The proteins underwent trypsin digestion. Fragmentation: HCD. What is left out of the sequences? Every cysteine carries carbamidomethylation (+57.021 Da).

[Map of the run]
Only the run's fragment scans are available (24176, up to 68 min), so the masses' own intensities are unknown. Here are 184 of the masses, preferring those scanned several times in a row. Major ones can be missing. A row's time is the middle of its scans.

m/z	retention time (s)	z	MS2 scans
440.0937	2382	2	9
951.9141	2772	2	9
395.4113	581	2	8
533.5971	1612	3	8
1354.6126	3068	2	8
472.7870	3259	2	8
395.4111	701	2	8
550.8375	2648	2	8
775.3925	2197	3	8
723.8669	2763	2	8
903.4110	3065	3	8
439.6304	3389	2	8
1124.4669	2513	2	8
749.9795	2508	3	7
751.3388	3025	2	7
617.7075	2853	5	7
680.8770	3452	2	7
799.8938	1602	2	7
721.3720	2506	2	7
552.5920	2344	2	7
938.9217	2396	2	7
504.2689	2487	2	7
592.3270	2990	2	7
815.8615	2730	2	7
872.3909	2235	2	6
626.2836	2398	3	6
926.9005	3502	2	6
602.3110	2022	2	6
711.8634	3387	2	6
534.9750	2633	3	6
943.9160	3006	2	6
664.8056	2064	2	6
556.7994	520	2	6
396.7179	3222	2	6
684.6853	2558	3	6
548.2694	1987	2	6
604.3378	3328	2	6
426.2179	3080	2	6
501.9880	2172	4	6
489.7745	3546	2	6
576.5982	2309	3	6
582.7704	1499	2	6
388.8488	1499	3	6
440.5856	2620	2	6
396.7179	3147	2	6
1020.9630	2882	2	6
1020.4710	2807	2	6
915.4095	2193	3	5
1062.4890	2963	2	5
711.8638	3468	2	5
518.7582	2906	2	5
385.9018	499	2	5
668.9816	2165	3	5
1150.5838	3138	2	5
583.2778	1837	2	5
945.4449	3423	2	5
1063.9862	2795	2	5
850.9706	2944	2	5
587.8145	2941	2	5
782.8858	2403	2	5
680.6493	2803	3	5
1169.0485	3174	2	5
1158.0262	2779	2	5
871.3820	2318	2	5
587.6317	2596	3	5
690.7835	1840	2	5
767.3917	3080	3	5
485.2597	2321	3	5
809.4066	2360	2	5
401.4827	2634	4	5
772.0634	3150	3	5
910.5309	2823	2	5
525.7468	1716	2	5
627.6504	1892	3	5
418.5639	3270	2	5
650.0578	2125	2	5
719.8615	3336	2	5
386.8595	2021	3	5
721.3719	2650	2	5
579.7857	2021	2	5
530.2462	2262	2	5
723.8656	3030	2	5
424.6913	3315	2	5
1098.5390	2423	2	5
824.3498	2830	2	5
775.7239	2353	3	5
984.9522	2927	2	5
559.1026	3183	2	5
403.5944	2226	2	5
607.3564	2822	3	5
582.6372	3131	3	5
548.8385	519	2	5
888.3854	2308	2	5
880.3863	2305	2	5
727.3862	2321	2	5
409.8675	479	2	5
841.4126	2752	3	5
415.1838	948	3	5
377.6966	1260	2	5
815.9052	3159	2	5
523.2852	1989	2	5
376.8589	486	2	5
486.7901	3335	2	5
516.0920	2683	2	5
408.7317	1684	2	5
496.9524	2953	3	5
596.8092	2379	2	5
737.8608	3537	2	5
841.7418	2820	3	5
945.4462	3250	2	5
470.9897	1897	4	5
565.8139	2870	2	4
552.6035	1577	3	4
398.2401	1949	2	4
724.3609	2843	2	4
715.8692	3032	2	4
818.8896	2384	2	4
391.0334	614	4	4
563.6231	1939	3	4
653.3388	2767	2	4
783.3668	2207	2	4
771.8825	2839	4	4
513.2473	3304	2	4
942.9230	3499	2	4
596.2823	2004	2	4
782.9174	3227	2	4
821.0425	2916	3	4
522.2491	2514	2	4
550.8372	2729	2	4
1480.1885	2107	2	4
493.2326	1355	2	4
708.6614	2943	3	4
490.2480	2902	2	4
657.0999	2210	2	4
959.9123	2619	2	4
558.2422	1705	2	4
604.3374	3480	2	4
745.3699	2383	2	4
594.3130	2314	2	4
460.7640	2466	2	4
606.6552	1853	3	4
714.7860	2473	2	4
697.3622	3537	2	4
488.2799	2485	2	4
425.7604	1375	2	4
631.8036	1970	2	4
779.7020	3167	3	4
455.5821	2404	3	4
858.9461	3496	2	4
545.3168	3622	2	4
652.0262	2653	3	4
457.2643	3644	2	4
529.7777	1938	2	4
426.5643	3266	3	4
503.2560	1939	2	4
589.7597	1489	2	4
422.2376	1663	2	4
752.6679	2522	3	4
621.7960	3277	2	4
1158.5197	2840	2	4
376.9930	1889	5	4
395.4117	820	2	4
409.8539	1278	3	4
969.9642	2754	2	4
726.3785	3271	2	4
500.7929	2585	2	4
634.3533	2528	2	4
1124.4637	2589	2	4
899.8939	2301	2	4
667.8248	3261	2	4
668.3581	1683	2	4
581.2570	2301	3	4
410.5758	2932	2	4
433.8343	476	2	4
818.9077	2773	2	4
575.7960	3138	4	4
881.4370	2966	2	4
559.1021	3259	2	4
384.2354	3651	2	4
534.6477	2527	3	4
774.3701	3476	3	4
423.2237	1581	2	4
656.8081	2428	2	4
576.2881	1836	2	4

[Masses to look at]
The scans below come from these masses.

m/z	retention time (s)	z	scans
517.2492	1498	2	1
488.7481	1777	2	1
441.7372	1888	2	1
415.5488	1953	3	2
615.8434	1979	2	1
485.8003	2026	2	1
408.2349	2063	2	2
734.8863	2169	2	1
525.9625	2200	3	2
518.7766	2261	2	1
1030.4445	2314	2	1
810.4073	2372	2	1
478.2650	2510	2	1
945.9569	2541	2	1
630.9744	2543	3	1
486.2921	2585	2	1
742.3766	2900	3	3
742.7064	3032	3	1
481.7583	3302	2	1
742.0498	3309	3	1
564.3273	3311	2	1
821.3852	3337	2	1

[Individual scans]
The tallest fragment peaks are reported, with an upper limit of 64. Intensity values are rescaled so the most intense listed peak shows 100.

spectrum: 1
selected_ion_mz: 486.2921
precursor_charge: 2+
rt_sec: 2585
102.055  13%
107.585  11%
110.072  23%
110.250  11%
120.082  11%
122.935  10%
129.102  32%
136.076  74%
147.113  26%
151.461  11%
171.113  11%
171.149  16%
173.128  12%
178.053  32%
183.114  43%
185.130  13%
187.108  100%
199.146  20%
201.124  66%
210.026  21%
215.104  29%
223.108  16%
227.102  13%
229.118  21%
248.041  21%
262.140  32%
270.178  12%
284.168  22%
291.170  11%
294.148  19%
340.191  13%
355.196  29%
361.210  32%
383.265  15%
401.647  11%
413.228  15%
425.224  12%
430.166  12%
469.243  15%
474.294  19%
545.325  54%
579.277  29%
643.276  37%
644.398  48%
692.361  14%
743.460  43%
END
Matched peaks:
| m/z | ion |
|---|---|
| 102.06 | a1 |
| 129.10 | y1-H2O |
| 147.11 | y1 |
| 201.12 | a2 |
| 229.12 | b2 |
| 262.14 | y2 |
| 361.21 | y3 |
| 383.27 | internal VVAL |
| 474.29 | y4 |
| 545.33 | y5 |
| 644.40 | y6 |
| 743.46 | y7 |
Suggested sequence: EVVVALVDK [very high, 99%]

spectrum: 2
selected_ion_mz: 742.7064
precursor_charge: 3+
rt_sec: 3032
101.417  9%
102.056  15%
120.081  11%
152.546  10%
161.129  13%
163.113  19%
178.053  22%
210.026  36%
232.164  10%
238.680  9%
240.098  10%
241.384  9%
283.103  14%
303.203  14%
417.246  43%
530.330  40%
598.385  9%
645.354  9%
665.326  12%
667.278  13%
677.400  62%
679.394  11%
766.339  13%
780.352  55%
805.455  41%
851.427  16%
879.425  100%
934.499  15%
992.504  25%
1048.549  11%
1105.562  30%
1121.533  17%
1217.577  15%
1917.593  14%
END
Matched peaks: no ion series assigned
Suggested sequence: not identified

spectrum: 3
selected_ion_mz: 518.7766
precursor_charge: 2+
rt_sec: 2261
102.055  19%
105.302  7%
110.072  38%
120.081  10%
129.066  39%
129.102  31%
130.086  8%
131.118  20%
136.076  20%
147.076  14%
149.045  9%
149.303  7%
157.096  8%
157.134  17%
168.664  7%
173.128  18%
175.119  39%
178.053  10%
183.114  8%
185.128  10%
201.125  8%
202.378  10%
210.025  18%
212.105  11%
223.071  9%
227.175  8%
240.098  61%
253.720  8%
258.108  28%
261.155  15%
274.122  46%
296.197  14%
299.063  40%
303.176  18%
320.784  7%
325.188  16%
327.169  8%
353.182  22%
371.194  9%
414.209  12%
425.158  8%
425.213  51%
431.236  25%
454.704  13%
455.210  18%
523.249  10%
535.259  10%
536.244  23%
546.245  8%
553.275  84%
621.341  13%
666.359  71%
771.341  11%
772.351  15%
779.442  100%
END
Matched peaks:
| m/z | ion |
|---|---|
| 102.06 | a1 |
| 136.08 | Y immonium |
| 175.12 | y1 |
| 227.18 | internal LL |
| 240.10 | b2-H2O |
| 258.11 | b2 |
| 353.18 | b3-H2O |
| 371.19 | b3 |
| 425.21 | y3 |
| 535.26 | y4-H2O |
| 536.24 | y4-NH3 |
| 553.28 | y4 |
| 666.36 | y5 |
| 779.44 | y6 |
Suggested sequence: EQLLQSYR [very high, 98%]

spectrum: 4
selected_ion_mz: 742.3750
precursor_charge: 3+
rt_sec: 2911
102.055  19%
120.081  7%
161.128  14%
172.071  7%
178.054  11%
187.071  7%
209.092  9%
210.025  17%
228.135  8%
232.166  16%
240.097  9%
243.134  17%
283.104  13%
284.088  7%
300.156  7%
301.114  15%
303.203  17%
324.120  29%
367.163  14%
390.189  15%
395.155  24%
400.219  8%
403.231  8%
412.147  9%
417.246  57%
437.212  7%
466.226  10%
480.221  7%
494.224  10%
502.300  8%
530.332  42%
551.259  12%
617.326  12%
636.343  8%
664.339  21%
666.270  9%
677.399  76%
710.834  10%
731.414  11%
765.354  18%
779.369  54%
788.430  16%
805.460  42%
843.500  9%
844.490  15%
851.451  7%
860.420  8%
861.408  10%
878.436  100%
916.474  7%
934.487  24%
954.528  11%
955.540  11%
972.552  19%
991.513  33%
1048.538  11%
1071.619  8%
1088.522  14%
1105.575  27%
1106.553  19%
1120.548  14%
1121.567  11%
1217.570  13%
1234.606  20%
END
Matched peaks:
| m/z | ion |
|---|---|
| 102.06 | a1 |
| 400.22 | y3-NH3 |
| 417.25 | y3 |
| 860.42 | b7-H2O |
| 861.41 | b7-NH3 |
| 878.44 | b7 |
| 991.51 | b8 |
| 1048.54 | y17++ |
| 1105.58 | y9 |
| 1120.55 | b9 |
| 1217.57 | y10-NH3 |
| 1234.61 | y10 |
Suggested sequence: ENKTLYELEEHIPPDLER [very low, 30%]; another sequence or form [moderate, 70%]

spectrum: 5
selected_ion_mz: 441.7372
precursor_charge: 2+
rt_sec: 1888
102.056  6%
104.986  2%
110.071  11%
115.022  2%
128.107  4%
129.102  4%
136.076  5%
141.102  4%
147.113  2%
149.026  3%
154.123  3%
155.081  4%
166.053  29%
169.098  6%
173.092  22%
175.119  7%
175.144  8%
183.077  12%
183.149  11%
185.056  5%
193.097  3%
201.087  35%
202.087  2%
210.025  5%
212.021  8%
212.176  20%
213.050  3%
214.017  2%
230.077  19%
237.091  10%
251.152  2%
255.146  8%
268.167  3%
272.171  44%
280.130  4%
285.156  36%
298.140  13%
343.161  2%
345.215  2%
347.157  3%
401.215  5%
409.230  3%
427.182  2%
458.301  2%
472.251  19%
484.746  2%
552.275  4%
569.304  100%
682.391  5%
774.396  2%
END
Matched peaks:
| m/z | ion |
|---|---|
| 102.06 | a1 |
| 141.10 | internal PA-CO |
| 169.10 | internal PA |
| 173.09 | a2 |
| 175.12 | y1 |
| 183.08 | b2-H2O |
| 201.09 | b2 |
| 255.15 | y2-NH3 |
| 272.17 | y2 |
| 280.13 | internal PAE-H2O |
| 285.16 | y5++ |
| 298.14 | internal PAE |
| 401.22 | y3 |
| 472.25 | y4 |
| 552.28 | y5-NH3 |
| 569.30 | y5 |
| 682.39 | y6 |
Suggested sequence: EAIPAEPR [very high, 99%]

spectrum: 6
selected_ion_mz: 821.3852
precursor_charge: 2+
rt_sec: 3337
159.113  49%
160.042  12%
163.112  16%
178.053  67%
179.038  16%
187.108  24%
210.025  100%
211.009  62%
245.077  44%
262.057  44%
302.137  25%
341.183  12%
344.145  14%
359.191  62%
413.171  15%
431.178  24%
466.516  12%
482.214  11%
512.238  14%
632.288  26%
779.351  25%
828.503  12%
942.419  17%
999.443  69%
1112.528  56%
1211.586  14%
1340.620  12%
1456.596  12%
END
Matched peaks:
| m/z | ion |
|---|---|
| 159.11 | a2 |
| 187.11 | b2 |
| 245.08 | internal DE |
| 302.14 | b3 |
| 341.18 | y3-H2O |
| 344.15 | internal VDE |
| 359.19 | y3 |
| 413.17 | b4-H2O |
| 431.18 | b4 |
| 512.24 | b5-H2O |
| 632.29 | y6 |
| 779.35 | y7 |
| 942.42 | y8 |
| 999.44 | y9 |
| 1112.53 | y10 |
| 1211.59 | y11 |
| 1340.62 | y12 |
Suggested sequence: SVDEVLGYFGTDPDK [very high, 99%]

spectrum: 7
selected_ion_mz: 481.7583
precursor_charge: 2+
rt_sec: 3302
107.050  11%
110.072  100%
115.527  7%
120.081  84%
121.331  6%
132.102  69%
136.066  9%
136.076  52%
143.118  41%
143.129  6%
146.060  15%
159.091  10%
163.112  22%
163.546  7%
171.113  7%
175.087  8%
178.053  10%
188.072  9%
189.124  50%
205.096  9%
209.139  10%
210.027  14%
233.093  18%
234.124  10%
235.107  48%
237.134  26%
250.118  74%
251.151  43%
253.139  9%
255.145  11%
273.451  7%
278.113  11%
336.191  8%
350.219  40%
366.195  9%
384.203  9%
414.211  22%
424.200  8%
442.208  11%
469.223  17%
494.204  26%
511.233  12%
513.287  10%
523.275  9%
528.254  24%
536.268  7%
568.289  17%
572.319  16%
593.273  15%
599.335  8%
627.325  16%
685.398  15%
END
Matched peaks:
| m/z | ion |
|---|---|
| 110.07 | H immonium |
| 120.08 | F immonium |
| 132.10 | y1 |
| 136.08 | Y immonium |
| 171.11 | y2-H2O |
| 189.12 | y2 |
| 205.10 | internal FG |
| 209.14 | internal HV-CO |
| 237.13 | internal HV |
| 250.12 | a2 |
| 251.15 | internal IH |
| 278.11 | b2 |
| 336.19 | y3 |
| 350.22 | internal IHV |
| 384.20 | internal HVF |
| 414.21 | internal YIH |
| 511.23 | b4-NH3 |
| 528.25 | b4 |
| 572.32 | y5 |
| 627.33 | b5 |
| 685.40 | y6 |
Suggested sequence: NYIHVFGL [very high, 99%]

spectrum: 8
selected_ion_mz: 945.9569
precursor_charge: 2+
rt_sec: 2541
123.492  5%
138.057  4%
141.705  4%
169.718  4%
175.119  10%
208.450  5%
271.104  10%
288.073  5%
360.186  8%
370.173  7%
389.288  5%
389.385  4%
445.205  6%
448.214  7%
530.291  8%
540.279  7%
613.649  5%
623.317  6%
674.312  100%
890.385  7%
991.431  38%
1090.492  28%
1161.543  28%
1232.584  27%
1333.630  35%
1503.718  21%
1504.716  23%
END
Matched peaks:
| m/z | ion |
|---|---|
| 175.12 | y1 |
| 271.10 | b4-H2O |
| 370.17 | b5-H2O |
| 445.21 | b6 |
| 448.21 | y4 |
| 540.28 | b7-H2O |
| 674.31 | y6 |
| 890.39 | y8 |
| 991.43 | y9 |
| 1090.49 | y10 |
| 1161.54 | y11 |
| 1232.58 | y12 |
| 1333.63 | y13 |
| 1503.72 | y15 |
| 1504.72 | y15 isotope |
Suggested sequence: GSSGVGLTAAVTTDPETGDR [very high, 99%]

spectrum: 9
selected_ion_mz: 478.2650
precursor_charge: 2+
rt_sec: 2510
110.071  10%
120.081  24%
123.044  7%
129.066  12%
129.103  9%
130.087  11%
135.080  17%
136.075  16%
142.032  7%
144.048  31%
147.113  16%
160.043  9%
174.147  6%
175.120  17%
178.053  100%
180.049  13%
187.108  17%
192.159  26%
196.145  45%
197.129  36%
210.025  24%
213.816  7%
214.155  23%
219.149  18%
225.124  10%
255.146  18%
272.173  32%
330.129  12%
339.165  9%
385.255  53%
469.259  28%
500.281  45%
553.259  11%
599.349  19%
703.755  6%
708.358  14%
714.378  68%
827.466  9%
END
Matched peaks:
| m/z | ion |
|---|---|
| 175.12 | y1 |
| 214.16 | a2 |
| 225.12 | b2-NH3 |
| 255.15 | y2-NH3 |
| 272.17 | y2 |
| 330.13 | internal DVD |
| 339.17 | b3-H2O |
| 385.26 | y3 |
| 469.26 | parent-H2O++ |
| 500.28 | y4 |
| 553.26 | b5-H2O |
| 599.35 | y5 |
| 714.38 | y6 |
| 827.47 | y7 |
Suggested sequence: QIDVDIPR [very high, 99%]

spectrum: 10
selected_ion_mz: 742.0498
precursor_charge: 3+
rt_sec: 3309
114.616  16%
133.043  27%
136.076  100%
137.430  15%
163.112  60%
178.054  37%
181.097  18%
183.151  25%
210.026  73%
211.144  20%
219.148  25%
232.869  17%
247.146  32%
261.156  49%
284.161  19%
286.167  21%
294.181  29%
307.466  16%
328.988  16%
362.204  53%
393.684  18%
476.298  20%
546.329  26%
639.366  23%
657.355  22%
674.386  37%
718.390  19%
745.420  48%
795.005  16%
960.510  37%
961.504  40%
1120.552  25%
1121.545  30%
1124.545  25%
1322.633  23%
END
Matched peaks:
| m/z | ion |
|---|---|
| 133.04 | C(cam) immonium |
| 136.08 | Y immonium |
| 183.15 | internal PI-CO |
| 211.14 | internal PI |
| 261.16 | y3 |
| 284.16 | b3-H2O |
| 362.20 | y4 |
| 546.33 | y6 |
| 657.36 | y7-NH3 |
| 674.39 | y7 |
| 745.42 | y8 |
| 960.51 | y10 |
| 961.50 | y18++ |
| 1120.55 | y11 |
Suggested sequence: LSTPITLDVYCSQAQALTGGK as its M+1 isotope [high, 90%]

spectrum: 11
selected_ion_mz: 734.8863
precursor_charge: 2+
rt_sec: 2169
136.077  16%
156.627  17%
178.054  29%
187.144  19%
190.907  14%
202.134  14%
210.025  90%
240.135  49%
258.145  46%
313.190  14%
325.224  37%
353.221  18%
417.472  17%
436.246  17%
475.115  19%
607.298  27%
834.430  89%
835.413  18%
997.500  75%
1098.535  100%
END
Matched peaks:
| m/z | ion |
|---|---|
| 136.08 | Y immonium |
| 240.14 | b3-H2O |
| 258.15 | b3 |
| 353.22 | b4-H2O |
| 436.25 | y4 |
| 607.30 | y6 |
| 834.43 | y9 |
| 997.50 | y10 |
| 1098.54 | y11 |
Suggested sequence: VGTITYVGAGNSTTK [high, 90%]

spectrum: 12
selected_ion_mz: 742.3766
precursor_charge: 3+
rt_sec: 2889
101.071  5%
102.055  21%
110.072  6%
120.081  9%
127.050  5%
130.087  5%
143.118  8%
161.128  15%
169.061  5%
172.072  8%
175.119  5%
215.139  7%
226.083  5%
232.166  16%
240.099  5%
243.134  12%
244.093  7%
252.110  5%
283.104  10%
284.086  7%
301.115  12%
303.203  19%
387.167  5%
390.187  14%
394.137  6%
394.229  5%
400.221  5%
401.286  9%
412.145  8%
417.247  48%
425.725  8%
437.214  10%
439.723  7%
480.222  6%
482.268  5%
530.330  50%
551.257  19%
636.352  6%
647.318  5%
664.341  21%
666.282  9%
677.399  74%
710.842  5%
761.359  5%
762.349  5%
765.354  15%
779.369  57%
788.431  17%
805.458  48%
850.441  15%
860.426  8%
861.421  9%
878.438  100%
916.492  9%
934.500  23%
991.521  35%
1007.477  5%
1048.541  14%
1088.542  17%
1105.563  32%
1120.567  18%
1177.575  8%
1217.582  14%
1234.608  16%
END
Matched peaks:
| m/z | ion |
|---|---|
| 102.06 | a1 |
| 110.07 | H immonium |
| 175.12 | y1 |
| 226.08 | b2-H2O |
| 244.09 | b2 |
| 400.22 | y3-NH3 |
| 417.25 | y3 |
| 439.72 | b7++ |
| 860.43 | b7-H2O |
| 878.44 | b7 |
| 991.52 | b8 |
| 1048.54 | y17++ |
| 1088.54 | y9-NH3 |
| 1105.56 | y9 |
| 1120.57 | b9 |
| 1217.58 | y10-NH3 |
| 1234.61 | y10 |
Suggested sequence: ENKTLYELEEHIPPDLER [moderate, 65%]; another sequence or form [very low, 35%]

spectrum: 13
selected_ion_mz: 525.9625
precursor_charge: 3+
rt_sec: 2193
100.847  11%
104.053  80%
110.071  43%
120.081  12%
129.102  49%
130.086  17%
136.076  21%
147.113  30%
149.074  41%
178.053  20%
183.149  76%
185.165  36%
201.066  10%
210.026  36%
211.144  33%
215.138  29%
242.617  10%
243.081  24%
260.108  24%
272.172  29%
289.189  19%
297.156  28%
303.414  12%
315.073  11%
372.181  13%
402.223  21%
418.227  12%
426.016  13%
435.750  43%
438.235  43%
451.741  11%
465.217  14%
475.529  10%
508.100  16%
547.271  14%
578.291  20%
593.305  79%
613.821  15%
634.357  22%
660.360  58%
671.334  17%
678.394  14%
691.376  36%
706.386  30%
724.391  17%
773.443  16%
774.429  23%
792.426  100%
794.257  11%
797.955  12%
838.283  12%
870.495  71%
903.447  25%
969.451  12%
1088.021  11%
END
Matched peaks:
| m/z | ion |
|---|---|
| 110.07 | H immonium |
| 129.10 | y1-H2O |
| 130.09 | y1-NH3 |
| 147.11 | y1 |
| 289.19 | y3 |
| 297.16 | b5++ |
| 402.22 | b7++ |
| 418.23 | y4 |
| 435.75 | y8++ |
| 438.24 | b4-H2O |
| 547.27 | y5 |
| 578.29 | internal PTEHL |
| 593.31 | b5 |
| 660.36 | y6 |
| 678.39 | a6 |
| 706.39 | b6 |
| 724.39 | y13++ |
| 773.44 | y7 |
| 870.50 | y8 |
Suggested sequence: KPTEHLPILEEAAK [very high, 99%]

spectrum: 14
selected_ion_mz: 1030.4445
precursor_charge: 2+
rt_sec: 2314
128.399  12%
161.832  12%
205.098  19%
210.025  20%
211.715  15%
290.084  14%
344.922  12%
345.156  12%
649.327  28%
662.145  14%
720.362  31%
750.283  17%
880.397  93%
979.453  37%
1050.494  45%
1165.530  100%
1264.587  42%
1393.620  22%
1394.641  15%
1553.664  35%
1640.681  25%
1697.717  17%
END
Matched peaks:
| m/z | ion |
|---|---|
| 205.10 | b2 |
| 345.16 | b4-H2O |
| 649.33 | y6 |
| 720.36 | y7 |
| 880.40 | y8 |
| 979.45 | y9 |
| 1050.49 | y10 |
| 1165.53 | y11 |
| 1264.59 | y12 |
| 1393.62 | y13 |
| 1553.66 | y14 |
| 1640.68 | b16 |
| 1697.72 | y16 |
Suggested sequence: FGASGSCEVDAVCATQSGTR [very high, 99%]

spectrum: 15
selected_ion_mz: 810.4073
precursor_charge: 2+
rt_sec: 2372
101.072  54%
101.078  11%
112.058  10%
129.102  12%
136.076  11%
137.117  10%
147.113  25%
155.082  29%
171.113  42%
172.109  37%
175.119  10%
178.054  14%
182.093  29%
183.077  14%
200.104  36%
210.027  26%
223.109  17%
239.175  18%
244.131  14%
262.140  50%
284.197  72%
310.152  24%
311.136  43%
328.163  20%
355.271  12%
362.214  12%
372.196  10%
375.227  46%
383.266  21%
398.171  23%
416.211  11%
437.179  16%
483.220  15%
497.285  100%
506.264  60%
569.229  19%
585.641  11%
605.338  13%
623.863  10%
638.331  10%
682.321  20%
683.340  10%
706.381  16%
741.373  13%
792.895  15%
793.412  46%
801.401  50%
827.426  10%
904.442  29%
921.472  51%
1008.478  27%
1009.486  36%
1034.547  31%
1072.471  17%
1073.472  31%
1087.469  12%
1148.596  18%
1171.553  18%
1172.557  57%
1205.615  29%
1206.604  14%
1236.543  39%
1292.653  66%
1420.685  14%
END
Matched peaks:
| m/z | ion |
|---|---|
| 101.07 | a1 |
| 129.10 | y1-H2O |
| 147.11 | y1 |
| 172.11 | a2 |
| 182.09 | b2-H2O |
| 183.08 | b2-NH3 |
| 200.10 | b2 |
| 244.13 | y2-H2O |
| 262.14 | y2 |
| 310.15 | b3-H2O |
| 311.14 | b3-NH3 |
| 328.16 | b3 |
| 375.23 | y3 |
| 398.17 | b4-NH3 |
| 506.26 | y4 |
| 569.23 | b6-NH3 |
| 605.34 | y5 |
| 682.32 | b7-NH3 |
| 706.38 | y6 |
| 793.41 | y7 |
| 801.40 | parent-H2O++ |
| 904.44 | y8-NH3 |
| 921.47 | y8 |
| 1034.55 | y9 |
| 1148.60 | y10 |
| 1205.62 | y11 |
| 1292.65 | y12 |
Suggested sequence: QAQSGNIQSTVMLDK [very high, 99%]

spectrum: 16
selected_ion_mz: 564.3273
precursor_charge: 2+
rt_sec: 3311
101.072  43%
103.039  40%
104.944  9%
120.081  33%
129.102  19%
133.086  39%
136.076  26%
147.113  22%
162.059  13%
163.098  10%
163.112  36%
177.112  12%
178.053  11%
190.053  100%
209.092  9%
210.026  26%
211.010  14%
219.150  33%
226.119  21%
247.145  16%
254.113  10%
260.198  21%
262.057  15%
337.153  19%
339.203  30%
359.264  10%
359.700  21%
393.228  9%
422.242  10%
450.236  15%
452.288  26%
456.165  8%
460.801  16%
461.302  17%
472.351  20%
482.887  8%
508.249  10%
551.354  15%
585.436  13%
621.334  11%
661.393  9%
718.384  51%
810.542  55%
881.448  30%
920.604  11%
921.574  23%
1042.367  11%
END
Matched peaks:
| m/z | ion |
|---|---|
| 101.07 | Q immonium |
| 129.10 | y1-H2O |
| 147.11 | y1 |
| 162.06 | a1 |
| 190.05 | b1 |
| 254.11 | b2-CH4SO |
| 260.20 | y2 |
| 339.20 | internal PQI |
| 359.26 | y3 |
| 452.29 | internal PQIL |
| 472.35 | y4 |
| 551.35 | internal PQILV |
| 585.44 | y5 |
| 810.54 | y7 |
| 921.57 | y8-NH3 |
Suggested sequence: (+42.01)-M(+15.99)QPQILVLK [very high, 99%]

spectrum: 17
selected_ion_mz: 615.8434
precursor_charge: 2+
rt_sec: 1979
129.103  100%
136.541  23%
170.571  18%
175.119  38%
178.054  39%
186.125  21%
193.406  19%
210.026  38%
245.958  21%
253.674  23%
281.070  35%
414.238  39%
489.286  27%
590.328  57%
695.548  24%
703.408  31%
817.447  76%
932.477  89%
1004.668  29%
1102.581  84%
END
Matched peaks:
| m/z | ion |
|---|---|
| 175.12 | y1 |
| 186.13 | b2 |
| 414.24 | b4 |
| 489.29 | y4 |
| 590.33 | y5 |
| 703.41 | y6 |
| 817.45 | y7 |
| 932.48 | y8 |
| 1102.58 | y10 |
Suggested sequence: KGIDNLTTNVR [very high, 99%]

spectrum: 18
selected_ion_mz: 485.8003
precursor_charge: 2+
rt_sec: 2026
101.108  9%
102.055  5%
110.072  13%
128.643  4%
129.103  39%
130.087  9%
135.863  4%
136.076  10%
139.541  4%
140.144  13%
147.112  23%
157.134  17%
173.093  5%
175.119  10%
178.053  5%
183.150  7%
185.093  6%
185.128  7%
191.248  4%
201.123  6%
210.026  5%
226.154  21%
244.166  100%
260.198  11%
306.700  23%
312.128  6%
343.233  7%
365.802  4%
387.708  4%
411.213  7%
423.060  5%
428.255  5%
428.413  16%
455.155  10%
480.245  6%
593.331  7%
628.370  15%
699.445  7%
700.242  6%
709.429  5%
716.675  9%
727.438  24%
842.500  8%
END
Matched peaks:
| m/z | ion |
|---|---|
| 101.11 | a1 |
| 102.06 | E immonium |
| 129.10 | y1-H2O |
| 130.09 | y1-NH3 |
| 147.11 | y1 |
| 201.12 | internal LS |
| 226.15 | y2-H2O |
| 244.17 | y2 |
| 343.23 | y3 |
| 428.26 | b4 |
| 628.37 | b6 |
| 699.45 | a7 |
| 709.43 | b7-H2O |
| 727.44 | b7 |
| 842.50 | y8 |
Suggested sequence: KGELSIVPK [very high, 99%]

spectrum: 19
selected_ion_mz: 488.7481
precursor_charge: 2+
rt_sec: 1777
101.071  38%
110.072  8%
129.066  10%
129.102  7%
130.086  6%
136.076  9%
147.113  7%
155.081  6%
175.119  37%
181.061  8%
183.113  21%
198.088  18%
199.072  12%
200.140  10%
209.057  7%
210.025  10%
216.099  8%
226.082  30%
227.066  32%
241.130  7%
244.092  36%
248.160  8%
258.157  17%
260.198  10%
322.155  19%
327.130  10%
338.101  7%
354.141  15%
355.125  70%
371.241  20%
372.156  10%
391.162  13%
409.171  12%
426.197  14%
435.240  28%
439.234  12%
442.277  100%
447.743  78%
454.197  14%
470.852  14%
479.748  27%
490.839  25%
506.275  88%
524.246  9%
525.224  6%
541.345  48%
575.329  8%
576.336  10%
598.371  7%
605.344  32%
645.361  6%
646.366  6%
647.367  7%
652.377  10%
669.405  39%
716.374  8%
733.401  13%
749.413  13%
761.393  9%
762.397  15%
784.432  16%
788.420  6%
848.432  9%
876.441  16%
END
Matched peaks:
| m/z | ion |
|---|---|
| 101.07 | a1 |
| 175.12 | y1 |
| 216.10 | a2 |
| 226.08 | b2-H2O |
| 227.07 | b2-NH3 |
| 244.09 | b2 |
| 258.16 | y2-CH4SO |
| 322.16 | y2 |
| 354.14 | b3-H2O |
| 355.13 | b3-NH3 |
| 371.24 | y3-CH4SO |
| 372.16 | b3 |
| 435.24 | y3 |
| 442.28 | y4-CH4SO |
| 454.20 | b4-NH3 |
| 479.75 | parent-H2O++ |
| 506.28 | y4 |
| 524.25 | b5-H2O |
| 525.22 | b5-NH3 |
| 541.35 | y5-CH4SO |
| 605.34 | y5 |
| 669.41 | y6-CH4SO |
| 716.37 | y6-NH3 |
| 733.40 | y6 |
| 784.43 | y7-CH4SO |
| 848.43 | y7 |
Suggested sequence: QDQVAIM(+15.99)R [very high, 99%]

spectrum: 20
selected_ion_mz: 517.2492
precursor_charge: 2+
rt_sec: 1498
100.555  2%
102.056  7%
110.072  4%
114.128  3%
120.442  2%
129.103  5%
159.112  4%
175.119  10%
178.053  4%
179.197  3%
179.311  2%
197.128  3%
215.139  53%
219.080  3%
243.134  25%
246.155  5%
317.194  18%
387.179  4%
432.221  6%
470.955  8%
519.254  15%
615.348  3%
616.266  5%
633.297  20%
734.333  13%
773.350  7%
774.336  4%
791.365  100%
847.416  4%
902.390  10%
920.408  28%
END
Matched peaks:
| m/z | ion |
|---|---|
| 102.06 | E immonium |
| 175.12 | y1 |
| 215.14 | a2 |
| 243.13 | b2 |
| 246.16 | y2 |
| 317.19 | y3 |
| 387.18 | y8-H2O++ |
| 432.22 | y4 |
| 519.25 | y5 |
| 616.27 | y6-NH3 |
| 633.30 | y6 |
| 773.35 | y8-H2O |
| 774.34 | y8-NH3 |
| 791.37 | y8 |
| 902.39 | y9-H2O |
| 920.41 | y9 |
Suggested sequence: LEGTNSDAAR [high, 95%]

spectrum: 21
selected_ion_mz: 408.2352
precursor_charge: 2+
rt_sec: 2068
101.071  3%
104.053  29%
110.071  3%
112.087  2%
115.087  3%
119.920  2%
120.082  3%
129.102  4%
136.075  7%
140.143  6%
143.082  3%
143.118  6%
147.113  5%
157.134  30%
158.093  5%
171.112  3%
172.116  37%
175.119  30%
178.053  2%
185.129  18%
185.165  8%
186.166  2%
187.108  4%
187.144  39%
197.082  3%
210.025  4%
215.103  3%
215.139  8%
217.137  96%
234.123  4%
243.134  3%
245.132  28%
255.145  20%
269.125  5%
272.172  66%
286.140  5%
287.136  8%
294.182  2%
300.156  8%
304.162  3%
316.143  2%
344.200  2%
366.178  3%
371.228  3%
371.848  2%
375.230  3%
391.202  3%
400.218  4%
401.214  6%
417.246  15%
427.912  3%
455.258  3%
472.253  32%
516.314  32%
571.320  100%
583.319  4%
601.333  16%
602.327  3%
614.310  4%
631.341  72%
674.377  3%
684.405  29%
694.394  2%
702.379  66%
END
Matched peaks:
| m/z | ion |
|---|---|
| 112.09 | R-NH3 immonium |
| 157.13 | a2 |
| 158.09 | y1-NH3 |
| 175.12 | y1 |
| 185.13 | b2 |
| 286.14 | internal ADV |
| 287.14 | y2-NH3 |
| 300.16 | b3 |
| 304.16 | y2 |
| 400.22 | y3-NH3 |
| 417.25 | y3 |
| 516.31 | y4 |
| 614.31 | y5-NH3 |
| 631.34 | y5 |
| 702.38 | y6 |
Suggested sequence: IADVIER [high, 95%]

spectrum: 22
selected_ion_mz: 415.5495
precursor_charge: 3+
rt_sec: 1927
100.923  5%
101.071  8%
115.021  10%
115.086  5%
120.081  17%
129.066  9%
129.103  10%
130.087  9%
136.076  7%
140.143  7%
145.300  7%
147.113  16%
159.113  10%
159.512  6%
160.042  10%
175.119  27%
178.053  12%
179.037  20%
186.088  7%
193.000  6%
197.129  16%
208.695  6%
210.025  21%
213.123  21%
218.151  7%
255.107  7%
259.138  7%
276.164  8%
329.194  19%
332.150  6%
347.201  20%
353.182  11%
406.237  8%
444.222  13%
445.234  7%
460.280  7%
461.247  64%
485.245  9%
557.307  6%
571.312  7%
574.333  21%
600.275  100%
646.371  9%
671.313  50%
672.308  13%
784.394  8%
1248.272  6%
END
Matched peaks:
| m/z | ion |
|---|---|
| 175.12 | y1 |
| 186.09 | internal NA |
| 255.11 | b2-NH3 |
| 259.14 | y2-NH3 |
| 276.16 | y2 |
| 329.19 | y3-H2O |
| 347.20 | y3 |
| 444.22 | y4-NH3 |
| 461.25 | y4 |
| 485.25 | b4 |
| 557.31 | y5-NH3 |
| 574.33 | y5 |
| 600.28 | b5 |
| 671.31 | b6 |
| 784.39 | b7 |
Suggested sequence: DRVNDALNATR [very high, 99%]

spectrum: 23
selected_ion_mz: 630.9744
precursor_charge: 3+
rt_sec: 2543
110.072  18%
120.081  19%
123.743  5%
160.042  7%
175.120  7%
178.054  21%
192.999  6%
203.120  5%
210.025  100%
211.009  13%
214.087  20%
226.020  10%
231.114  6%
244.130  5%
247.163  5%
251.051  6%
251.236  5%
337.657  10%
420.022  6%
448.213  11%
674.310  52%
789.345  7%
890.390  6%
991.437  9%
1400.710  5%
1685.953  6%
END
The same neutral mass as scan 8, at another charge and at about the same time. Recurring here: scan 8's y1, y4, y6, y8 and y9.
Matched peaks:
| m/z | ion |
|---|---|
| 175.12 | y1 |
| 244.13 | internal SGV |
| 337.66 | y6++ |
| 448.21 | y4 |
| 674.31 | y6 |
| 789.35 | y7 |
| 890.39 | y8 |
| 991.44 | y9 |
Suggested sequence: GSSGVGLTAAVTTDPETGDR [high, 90%]

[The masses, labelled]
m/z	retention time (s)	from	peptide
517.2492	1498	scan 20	LEGTNSDAAR
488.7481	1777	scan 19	QDQVAIM(+15.99)R
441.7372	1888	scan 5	EAIPAEPR
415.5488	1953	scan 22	DRVNDALNATR
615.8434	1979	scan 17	KGIDNLTTNVR
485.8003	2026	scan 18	KGELSIVPK
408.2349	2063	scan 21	IADVIER
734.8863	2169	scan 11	VGTITYVGAGNSTTK
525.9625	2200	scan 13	KPTEHLPILEEAAK
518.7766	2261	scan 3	EQLLQSYR
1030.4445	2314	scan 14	FGASGSCEVDAVCATQSGTR
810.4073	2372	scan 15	QAQSGNIQSTVMLDK
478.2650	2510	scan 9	QIDVDIPR
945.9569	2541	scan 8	GSSGVGLTAAVTTDPETGDR
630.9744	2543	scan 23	GSSGVGLTAAVTTDPETGDR
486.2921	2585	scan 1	EVVVALVDK
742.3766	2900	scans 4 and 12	ENKTLYELEEHIPPDLER (uncertain)
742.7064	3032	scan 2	no label
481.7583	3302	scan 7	NYIHVFGL
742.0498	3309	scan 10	LSTPITLDVYCSQAQALTGGK as its M+1 isotope
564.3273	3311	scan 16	(+42.01)-M(+15.99)QPQILVLK
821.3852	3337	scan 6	SVDEVLGYFGTDPDK